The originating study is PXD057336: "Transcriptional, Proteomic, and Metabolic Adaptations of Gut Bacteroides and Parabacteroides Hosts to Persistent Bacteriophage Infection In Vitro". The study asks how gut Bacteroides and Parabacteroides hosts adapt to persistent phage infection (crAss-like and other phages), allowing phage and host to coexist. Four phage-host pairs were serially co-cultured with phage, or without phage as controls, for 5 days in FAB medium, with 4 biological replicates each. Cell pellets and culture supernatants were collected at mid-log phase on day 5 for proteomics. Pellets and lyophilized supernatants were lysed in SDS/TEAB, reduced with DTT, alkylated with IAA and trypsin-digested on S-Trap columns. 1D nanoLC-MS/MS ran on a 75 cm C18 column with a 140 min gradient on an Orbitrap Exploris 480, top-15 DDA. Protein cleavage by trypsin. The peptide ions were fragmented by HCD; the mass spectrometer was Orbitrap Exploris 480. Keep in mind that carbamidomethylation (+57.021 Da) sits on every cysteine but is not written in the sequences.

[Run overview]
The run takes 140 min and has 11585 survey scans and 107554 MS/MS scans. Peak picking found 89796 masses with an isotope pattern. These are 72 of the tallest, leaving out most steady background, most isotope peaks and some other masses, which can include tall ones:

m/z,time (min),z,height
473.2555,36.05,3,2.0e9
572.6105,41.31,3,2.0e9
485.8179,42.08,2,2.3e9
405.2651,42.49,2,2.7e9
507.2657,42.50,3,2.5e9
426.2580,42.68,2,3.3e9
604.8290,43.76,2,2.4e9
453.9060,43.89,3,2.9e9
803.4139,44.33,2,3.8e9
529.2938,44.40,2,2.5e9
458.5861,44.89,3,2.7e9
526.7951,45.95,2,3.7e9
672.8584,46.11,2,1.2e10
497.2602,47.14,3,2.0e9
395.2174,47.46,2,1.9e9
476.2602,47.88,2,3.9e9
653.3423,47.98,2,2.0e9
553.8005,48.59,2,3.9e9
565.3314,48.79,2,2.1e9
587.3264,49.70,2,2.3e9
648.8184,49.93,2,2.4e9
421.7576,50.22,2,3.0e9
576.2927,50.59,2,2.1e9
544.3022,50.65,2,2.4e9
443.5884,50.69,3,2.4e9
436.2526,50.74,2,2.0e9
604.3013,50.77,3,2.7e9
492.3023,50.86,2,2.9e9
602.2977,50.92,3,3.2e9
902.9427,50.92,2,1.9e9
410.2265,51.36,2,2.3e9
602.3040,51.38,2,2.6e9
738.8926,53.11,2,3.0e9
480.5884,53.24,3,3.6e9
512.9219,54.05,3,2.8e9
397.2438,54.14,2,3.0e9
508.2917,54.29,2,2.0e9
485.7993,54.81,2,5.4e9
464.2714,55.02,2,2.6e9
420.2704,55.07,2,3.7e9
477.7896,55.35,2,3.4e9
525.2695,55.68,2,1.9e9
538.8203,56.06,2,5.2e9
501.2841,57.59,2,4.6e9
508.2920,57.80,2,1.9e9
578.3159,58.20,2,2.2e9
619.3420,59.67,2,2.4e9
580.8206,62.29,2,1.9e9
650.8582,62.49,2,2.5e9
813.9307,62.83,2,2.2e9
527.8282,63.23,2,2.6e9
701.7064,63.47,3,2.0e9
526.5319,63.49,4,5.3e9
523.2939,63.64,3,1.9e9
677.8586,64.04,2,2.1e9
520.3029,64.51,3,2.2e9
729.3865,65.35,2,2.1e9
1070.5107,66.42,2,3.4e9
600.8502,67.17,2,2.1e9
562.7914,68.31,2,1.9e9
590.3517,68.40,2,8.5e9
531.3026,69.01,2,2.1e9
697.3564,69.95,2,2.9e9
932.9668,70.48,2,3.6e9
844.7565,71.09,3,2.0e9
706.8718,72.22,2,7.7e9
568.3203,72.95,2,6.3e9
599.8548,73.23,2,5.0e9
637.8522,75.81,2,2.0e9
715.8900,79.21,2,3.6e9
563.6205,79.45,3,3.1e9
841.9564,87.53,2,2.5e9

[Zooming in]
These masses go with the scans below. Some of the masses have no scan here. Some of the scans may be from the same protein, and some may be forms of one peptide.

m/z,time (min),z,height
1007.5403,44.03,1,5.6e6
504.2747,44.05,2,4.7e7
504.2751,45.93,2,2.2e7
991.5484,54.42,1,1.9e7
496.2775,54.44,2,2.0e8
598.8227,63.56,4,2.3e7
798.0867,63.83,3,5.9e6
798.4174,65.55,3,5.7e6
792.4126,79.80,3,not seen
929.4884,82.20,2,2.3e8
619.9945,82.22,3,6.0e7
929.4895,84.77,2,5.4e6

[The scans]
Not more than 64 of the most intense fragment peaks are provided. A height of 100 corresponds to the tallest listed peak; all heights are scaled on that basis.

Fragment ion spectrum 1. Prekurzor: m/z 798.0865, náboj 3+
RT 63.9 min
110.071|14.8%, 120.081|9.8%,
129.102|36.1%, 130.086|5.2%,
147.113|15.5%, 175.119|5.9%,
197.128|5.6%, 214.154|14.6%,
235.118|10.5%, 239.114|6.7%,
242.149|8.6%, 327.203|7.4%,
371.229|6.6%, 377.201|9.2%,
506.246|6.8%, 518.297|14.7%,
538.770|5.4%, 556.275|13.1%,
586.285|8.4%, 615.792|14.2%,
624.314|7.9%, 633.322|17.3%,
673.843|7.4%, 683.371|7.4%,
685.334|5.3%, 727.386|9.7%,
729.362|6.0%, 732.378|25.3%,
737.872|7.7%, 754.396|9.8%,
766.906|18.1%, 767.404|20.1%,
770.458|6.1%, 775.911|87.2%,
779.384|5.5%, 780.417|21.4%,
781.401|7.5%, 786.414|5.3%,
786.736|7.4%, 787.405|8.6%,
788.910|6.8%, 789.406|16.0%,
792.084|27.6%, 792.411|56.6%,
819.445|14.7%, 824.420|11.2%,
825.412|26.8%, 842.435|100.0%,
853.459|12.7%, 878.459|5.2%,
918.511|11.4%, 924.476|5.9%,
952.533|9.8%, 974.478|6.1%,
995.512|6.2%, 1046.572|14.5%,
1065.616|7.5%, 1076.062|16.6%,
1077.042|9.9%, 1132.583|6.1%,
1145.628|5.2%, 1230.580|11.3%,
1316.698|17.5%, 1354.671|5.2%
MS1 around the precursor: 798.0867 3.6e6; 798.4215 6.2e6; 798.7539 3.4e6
Fragment ions:
147.11  y1+ +K
377.20  y3+ +TE
506.25  y4+ +E
819.45  y7+ +SLI
918.51  y8+ +V
1046.57  y9+ +Q
1145.63  y10+ +V
1316.70  y12+ +GN
727.39  y13++ +H
775.91  y14++ +P
1076.06  y19++
1132.58  y20++ +L
242.15  b2+ +QL
842.44  b7+
538.77  b9++ +PH
624.31  b11++ +GN
673.84  b12++ +V
737.87  b13++ +Q
787.41  b14++ +V
129.10  y1-H2O+
130.09  y1-NH3+
766.91  y14-H2O++
767.40  y14-NH3++
824.42  b7-H2O+
825.41  b7-NH3+
1230.58  b11-NH3+
615.79  b11-NH3++
729.36  b13-NH3++
878.46  b16-H2O++
214.15  a2+
792.08  precursor-H2O+++
792.41  precursor-NH3+++
235.12  int. PH
327.20  int. VQV
110.07  imm. H
Peptide candidates:
* QLTLDRDPHGNVQVSLIETEK: 98%

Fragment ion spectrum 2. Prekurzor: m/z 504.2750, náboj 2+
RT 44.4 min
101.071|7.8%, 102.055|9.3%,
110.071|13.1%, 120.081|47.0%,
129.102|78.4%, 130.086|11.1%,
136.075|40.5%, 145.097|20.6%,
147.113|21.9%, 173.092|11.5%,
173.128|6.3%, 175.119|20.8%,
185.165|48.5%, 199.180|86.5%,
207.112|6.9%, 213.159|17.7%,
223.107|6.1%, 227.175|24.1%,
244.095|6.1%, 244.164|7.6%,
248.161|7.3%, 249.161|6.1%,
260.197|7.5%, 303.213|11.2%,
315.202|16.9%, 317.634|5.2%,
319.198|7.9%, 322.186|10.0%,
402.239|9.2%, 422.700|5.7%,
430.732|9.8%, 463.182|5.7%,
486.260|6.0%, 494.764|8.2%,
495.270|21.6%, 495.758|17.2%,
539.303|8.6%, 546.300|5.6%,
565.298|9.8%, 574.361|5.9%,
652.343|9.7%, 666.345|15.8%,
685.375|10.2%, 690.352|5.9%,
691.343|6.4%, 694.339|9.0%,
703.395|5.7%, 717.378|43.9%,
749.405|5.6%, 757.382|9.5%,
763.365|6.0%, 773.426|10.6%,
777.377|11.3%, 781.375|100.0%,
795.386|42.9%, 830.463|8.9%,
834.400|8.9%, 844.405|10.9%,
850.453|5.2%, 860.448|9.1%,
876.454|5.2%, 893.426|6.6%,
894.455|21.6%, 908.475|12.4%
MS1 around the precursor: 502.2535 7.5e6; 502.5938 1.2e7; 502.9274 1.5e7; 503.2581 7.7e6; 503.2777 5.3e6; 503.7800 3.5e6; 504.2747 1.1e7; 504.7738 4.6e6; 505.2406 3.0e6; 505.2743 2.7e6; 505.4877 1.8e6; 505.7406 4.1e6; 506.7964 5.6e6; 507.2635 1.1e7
Fragment ions:
147.11  y1+ +K
248.16  y2+ +T
319.20  y3+ +A
565.30  y5+ +M[+15.9949]V
694.34  y6+ +E
781.38  y7+ +S
894.46  y8+ +L
227.18  b2+ +LL
129.10  y1-H2O+
130.09  y1-NH3+
717.38  y7-CH4SO+
763.37  y7-H2O+
830.46  y8-CH4SO+
876.45  y8-H2O+
199.18  a2+
495.27  precursor-H2O++
495.76  precursor-NH3++
463.18  int. SEM[+15.9949]V
102.06  imm. E
Peptide candidates:
* LLSEM[+15.9949]VATK: 99%
Further peaks fit a co-eluting peptide: VLETYSPAK, 2+, precursor 504.27. Ions: b2+ 213.16, y3+ 315.20, y6+ 666.35, y7+ 795.39, y8+ 908.48

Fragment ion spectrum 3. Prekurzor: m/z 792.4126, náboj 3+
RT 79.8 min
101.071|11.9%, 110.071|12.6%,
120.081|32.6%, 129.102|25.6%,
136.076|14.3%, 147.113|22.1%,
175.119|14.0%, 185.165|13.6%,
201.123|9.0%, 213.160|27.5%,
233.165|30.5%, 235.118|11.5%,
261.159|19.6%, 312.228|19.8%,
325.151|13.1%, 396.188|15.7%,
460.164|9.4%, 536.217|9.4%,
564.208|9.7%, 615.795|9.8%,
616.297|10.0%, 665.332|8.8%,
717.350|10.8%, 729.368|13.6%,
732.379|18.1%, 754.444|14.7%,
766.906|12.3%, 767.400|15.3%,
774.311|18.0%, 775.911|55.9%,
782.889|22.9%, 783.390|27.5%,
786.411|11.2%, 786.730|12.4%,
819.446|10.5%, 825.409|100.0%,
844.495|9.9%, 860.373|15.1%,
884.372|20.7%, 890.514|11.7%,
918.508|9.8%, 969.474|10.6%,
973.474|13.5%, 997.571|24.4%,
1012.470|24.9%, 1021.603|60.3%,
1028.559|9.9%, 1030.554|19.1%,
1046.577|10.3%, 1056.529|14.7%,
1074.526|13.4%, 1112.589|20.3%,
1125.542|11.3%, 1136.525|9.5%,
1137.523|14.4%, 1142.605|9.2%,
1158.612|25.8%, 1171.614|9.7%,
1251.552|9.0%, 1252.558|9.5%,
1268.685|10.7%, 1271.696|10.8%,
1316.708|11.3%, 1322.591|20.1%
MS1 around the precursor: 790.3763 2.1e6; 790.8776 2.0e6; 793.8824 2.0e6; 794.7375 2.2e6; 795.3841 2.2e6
Against scan 1, this peptide measures about 17.02 Da lighter. Recurring here: that scan's y1+, y7+, y8+, y9+, y12+ and y14++. Shifted by that mass, divided by the ion's charge: that scan's b7+ to 825.41, b11++ to 615.80, b12++ to 665.33, b13++ to 729.37.
Fragment ions:
147.11  y1+ +K
819.45  y7+
918.51  y8+ +V
1046.58  y9+ +Q
1316.71  y12+ +GNV
775.91  y14++ +PH
825.41  b7+
615.80  b11++
665.33  b12++ +V
729.37  b13++ +Q
129.10  y1-H2O+
1028.56  y9-H2O+
766.91  y14-H2O++
767.40  y14-NH3++
786.41  precursor-H2O+++
786.73  precursor-NH3+++
101.07  imm. Q
110.07  imm. H
616.30  b11++ iso1
Peptide candidates:
* [-17.0265]-QLTLDRDPHGNVQVSLIETEK: 90%

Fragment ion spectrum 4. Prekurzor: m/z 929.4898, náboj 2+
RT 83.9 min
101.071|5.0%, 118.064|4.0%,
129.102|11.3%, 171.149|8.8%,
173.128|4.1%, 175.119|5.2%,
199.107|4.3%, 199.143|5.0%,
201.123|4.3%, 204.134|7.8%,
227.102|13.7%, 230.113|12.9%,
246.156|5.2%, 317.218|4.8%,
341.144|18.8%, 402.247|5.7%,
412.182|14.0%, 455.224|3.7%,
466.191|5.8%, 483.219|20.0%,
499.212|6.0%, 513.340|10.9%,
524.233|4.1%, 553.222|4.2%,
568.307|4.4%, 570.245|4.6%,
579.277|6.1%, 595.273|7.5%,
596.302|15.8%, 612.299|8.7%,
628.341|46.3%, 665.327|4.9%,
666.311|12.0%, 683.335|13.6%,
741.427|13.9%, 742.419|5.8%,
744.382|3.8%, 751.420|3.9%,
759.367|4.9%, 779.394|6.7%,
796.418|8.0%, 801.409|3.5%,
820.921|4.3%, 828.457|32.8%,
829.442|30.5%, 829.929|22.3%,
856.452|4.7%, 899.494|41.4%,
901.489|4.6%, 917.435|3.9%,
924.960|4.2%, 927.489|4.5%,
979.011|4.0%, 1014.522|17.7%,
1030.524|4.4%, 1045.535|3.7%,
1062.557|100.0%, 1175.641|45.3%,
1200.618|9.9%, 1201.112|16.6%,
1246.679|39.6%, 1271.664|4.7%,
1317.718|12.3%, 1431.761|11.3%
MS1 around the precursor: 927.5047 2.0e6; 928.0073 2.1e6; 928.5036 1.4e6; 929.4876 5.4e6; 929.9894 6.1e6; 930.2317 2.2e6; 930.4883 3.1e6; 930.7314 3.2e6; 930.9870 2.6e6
Fragment ions:
175.12  y1+ +R
246.16  y2+ +A
402.25  y4+ +GV
628.34  y6+ +PE
741.43  y7+ +L
828.46  y8+ +S
899.49  y9+ +A
1062.56  y10+ +Y
1175.64  y11+ +I
1246.68  y12+ +A
1317.72  y13+ +A
1431.76  y14+ +N
201.12  b2+ +LS
612.30  b6+
683.34  b7+ +A
796.42  b8+ +I
1030.52  b10+ +YA
1045.54  y10-NH3+
820.92  y16-NH3++
524.23  b5-NH3+
595.27  b6-NH3+
665.33  b7-H2O+
666.31  b7-NH3+
779.39  b8-NH3+
173.13  a2+
199.11  int. PE-CO
227.10  int. PE
341.14  int. PEN
412.18  int. PENA
483.22  int. PENAA
596.30  int. PENAAI
Peptide candidates:
* LSPENAAIYASLPEGVAR: 99%

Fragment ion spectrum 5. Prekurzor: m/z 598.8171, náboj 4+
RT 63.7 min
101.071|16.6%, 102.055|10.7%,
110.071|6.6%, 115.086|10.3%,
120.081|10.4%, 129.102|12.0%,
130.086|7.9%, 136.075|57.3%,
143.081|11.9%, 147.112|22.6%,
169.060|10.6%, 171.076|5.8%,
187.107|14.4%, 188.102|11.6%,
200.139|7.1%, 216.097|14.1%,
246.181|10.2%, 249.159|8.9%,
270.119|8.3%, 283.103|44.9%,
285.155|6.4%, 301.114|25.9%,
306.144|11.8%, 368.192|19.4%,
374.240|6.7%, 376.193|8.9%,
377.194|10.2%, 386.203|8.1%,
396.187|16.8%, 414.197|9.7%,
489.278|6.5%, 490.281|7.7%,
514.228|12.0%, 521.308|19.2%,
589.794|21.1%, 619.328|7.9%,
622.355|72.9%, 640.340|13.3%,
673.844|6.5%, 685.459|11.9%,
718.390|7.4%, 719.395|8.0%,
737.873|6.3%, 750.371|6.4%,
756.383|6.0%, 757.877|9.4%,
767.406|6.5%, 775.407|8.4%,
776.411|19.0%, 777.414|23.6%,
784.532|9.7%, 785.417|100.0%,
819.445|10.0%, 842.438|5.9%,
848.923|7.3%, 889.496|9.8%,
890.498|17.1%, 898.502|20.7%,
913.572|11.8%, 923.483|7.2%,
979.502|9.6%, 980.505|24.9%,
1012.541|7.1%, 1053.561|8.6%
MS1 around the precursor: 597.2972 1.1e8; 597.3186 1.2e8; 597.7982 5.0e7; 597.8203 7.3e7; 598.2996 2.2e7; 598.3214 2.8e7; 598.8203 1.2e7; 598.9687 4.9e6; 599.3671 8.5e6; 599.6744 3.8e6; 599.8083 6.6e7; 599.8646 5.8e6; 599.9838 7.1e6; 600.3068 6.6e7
The same neutral mass as scan 1, at another charge and at about the same time. The peaks in common include scan 1's b7+, b12++, b13++, y1+ and y7+.
Fragment ions:
147.11  y1+ +K
619.33  y5+
819.45  y7+ +SL
842.44  b7+
673.84  b12++
737.87  b13++ +Q
129.10  y1-H2O+
130.09  y1-NH3+
101.07  a1+
102.06  imm. E
110.07  imm. H
Peptide candidates:
* QLTLDRDPHGNVQVSLIETEK: 90%
Further peaks fit a co-eluting peptide: EGNLYTFQVK, 2+, precursor 599.81. Ions: y2+ 246.18, b3+ 301.11, y3+ 374.24, b4+ 414.20, y4+ 521.31, y5+ 622.36, y6+ 785.42, y7+ 898.50, y8+ 1012.54

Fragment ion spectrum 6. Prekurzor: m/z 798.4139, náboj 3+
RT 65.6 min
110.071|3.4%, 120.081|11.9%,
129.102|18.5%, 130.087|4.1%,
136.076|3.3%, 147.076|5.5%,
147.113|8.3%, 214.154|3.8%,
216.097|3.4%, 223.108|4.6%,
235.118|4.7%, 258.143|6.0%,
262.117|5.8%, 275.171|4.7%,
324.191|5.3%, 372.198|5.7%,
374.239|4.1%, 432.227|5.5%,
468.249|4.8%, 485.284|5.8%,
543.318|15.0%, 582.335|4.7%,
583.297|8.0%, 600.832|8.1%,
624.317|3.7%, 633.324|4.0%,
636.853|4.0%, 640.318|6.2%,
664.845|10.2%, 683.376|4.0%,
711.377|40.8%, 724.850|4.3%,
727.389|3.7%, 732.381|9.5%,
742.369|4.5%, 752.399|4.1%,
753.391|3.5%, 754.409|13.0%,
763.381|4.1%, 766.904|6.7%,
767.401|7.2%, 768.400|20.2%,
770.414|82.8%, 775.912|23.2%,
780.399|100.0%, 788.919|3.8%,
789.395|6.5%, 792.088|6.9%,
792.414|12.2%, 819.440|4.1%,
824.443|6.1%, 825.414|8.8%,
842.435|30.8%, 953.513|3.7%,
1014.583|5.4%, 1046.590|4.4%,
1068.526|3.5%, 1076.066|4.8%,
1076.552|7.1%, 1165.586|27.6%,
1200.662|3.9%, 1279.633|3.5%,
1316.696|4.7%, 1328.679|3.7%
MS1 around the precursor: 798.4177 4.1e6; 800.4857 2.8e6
Fragment ions:
147.11  y1+ +K
819.44  y7+
1046.59  y9+ +QV
1316.70  y12+ +GNV
727.39  y13++ +H
775.91  y14++ +P
1076.07  y19++
842.44  b7+
1076.55  b9+ +PH
624.32  b11++ +GN
129.10  y1-H2O+
130.09  y1-NH3+
258.14  y2-H2O+
766.90  y14-H2O++
767.40  y14-NH3++
825.41  b7-NH3+
1328.68  b12-H2O+
664.85  b12-H2O++
214.15  a2+
792.09  precursor-H2O+++
792.41  precursor-NH3+++
110.07  imm. H
Peptide candidates:
* QLTLDRDPHGNVQVSLIETEK at M+1: 85%

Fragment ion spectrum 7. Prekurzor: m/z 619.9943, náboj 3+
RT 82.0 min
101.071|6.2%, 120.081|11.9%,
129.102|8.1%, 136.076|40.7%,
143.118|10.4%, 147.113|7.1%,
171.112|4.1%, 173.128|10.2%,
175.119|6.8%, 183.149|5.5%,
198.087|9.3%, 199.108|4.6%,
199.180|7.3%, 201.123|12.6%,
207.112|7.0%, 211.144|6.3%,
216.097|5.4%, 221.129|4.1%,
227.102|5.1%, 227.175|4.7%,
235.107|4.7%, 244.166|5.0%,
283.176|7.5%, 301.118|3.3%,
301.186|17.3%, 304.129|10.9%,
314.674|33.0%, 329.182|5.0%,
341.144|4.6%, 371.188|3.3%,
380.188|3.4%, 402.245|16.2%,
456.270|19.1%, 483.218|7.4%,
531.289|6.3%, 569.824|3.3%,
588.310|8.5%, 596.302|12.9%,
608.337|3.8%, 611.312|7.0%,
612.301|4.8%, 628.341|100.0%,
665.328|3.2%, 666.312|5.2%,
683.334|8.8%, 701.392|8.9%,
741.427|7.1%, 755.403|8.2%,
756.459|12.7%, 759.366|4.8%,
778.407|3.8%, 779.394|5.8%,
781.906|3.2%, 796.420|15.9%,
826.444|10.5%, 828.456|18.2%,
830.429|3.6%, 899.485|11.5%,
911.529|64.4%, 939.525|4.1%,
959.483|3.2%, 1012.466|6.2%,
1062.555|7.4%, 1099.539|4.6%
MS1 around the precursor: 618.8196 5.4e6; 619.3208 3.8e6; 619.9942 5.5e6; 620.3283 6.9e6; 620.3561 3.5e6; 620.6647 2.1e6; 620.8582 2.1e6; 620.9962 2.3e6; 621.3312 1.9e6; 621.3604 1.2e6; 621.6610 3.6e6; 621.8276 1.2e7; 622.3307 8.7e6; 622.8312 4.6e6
Same neutral mass as scan 4, in a different charge state, but 2 min earlier. Recurring here: scan 4's b7+, b8+, y1+, y4+, y6+, y7+, y8+ and y10+.
Fragment ions:
175.12  y1+ +R
402.25  y4+ +GVA
531.29  y5+ +E
628.34  y6+ +P
314.67  y6++
741.43  y7+ +L
828.46  y8+ +S
1062.56  y10+ +YA
201.12  b2+ +LS
612.30  b6+
683.33  b7+ +A
796.42  b8+ +I
959.48  b9+ +Y
611.31  y6-NH3+
665.33  b7-H2O+
666.31  b7-NH3+
778.41  b8-H2O+
779.39  b8-NH3+
1099.54  b11-H2O+
173.13  a2+
143.12  int. VA-CO
171.11  int. VA
183.15  int. LP-CO
199.11  int. PE-CO
207.11  int. YA-CO
211.14  int. LP
227.10  int. PE
235.11  int. YA
341.14  int. PEN
483.22  int. PENAA
596.30  int. PENAAI
136.08  imm. Y
Peptide candidates:
* LSPENAAIYASLPEGVAR: 99%
Further peaks fit a co-eluting peptide: GTGIPLIADGGLR, 2+, precursor 620.36. Ions: b3+ 216.10, b4+ 329.18, y6+ 588.31, y7+ 701.39, y9+ 911.53

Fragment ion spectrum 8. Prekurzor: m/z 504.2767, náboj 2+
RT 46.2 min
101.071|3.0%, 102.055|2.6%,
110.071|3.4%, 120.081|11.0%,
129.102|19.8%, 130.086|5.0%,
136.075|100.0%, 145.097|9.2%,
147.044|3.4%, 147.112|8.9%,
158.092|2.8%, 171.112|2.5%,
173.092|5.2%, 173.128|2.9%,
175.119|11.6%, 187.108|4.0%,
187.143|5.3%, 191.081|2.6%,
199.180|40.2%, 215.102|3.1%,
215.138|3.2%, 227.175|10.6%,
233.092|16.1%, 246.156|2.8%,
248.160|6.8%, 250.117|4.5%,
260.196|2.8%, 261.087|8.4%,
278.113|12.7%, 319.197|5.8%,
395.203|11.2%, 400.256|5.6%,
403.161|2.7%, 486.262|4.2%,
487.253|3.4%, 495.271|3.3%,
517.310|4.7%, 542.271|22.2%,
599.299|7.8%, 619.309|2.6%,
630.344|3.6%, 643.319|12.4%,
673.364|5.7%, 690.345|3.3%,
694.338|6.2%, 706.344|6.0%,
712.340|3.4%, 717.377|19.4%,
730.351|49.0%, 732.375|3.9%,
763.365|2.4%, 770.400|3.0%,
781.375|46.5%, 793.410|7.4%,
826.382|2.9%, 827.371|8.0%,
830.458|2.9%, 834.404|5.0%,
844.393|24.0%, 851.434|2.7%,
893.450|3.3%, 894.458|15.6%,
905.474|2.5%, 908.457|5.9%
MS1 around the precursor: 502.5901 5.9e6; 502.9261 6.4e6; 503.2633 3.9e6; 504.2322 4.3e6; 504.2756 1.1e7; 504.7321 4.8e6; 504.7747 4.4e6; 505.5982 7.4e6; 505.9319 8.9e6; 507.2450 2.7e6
The same precursor as scan 2, but 2 min later. Shared peaks include scan 2's b2+, y1+, y2+, y3+, y6+, y7+ and y8+.
Fragment ions:
147.11  y1+ +K
248.16  y2+ +T
319.20  y3+ +A
694.34  y6+ +EM[+15.9949]V
781.38  y7+ +S
894.46  y8+ +L
227.18  b2+ +LL
129.10  y1-H2O+
130.09  y1-NH3+
400.26  y4-H2O+
630.34  y6-CH4SO+
717.38  y7-CH4SO+
763.37  y7-H2O+
830.46  y8-CH4SO+
199.18  a2+
495.27  precursor-H2O++
102.06  imm. E
Peptide candidates:
* LLSEM[+15.9949]VATK: 99%
Further peaks fit a co-eluting peptide: YNSTFGYR, 2+, precursor 504.23. Ions: y1+ 175.12, b2+ 278.11, y3+ 395.20, y4+ 542.27, y5+ 643.32, y6+ 730.35, y7+ 844.39

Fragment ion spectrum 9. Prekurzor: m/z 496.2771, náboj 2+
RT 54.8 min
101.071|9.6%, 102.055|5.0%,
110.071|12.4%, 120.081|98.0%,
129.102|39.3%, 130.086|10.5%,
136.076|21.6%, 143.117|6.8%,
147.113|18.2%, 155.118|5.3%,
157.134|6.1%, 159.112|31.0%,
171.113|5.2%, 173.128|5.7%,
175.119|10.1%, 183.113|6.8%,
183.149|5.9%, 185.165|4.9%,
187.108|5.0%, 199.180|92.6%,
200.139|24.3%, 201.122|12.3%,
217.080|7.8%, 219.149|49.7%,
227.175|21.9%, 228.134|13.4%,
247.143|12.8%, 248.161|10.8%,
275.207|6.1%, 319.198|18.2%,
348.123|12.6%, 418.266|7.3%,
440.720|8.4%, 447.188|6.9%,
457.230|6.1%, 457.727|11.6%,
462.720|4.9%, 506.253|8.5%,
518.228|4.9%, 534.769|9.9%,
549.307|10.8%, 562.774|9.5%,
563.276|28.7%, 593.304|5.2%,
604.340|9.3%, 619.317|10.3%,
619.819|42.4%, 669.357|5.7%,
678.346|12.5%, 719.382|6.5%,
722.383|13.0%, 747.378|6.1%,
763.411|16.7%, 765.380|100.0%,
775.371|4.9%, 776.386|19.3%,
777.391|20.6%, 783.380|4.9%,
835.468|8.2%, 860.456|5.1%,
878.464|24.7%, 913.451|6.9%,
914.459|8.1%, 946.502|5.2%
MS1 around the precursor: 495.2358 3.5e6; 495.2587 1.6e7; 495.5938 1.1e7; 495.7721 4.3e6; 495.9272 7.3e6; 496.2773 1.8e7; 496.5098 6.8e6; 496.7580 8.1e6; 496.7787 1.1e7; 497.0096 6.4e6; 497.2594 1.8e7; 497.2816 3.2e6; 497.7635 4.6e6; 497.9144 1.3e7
Against scan 2, this peptide measures about 16.00 Da lighter. The peaks in common include that scan's b2+, y1+, y2+ and y3+. Moved by the same mass: scan 2's y5+ to 549.31, y6+ to 678.35, y7+ to 765.38, y8+ to 878.46.
Fragment ions:
147.11  y1+ +K
248.16  y2+ +T
319.20  y3+ +A
418.27  y4+ +V
549.31  y5+ +M
678.35  y6+ +E
765.38  y7+ +S
878.46  y8+ +L
227.18  b2+ +LL
129.10  y1-H2O+
130.09  y1-NH3+
201.12  y4-NH3++
860.46  y8-H2O+
199.18  a2+
348.12  int. SEM
447.19  int. SEMV
102.06  imm. E
Peptide candidates:
* LLSEMVATK: 99%

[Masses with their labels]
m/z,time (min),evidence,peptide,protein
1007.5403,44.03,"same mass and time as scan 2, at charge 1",LLSEM[+15.9949]VATK,pfp
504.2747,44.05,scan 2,LLSEM[+15.9949]VATK,pfp
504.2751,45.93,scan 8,LLSEM[+15.9949]VATK,pfp
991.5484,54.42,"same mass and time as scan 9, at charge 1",LLSEMVATK,pfp
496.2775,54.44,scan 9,LLSEMVATK,pfp
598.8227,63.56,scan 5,QLTLDRDPHGNVQVSLIETEK,pfp
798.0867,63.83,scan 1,QLTLDRDPHGNVQVSLIETEK,pfp
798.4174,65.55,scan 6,QLTLDRDPHGNVQVSLIETEK at M+1,pfp
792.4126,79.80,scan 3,[-17.0265]-QLTLDRDPHGNVQVSLIETEK,pfp
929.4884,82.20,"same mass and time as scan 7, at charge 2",LSPENAAIYASLPEGVAR,pfp
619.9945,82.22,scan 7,LSPENAAIYASLPEGVAR,pfp
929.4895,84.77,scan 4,LSPENAAIYASLPEGVAR,pfp

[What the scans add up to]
- Scans 1, 2, 3, 4, 5, 6, 7, 8 and 9: 3 peptides of Pyrophosphate--fructose 6-phosphate 1-phosphotransferase (pfp, A0A414LLC1, Bacteroides intestinalis). These scans cover residues 351-398 of its 548 residues.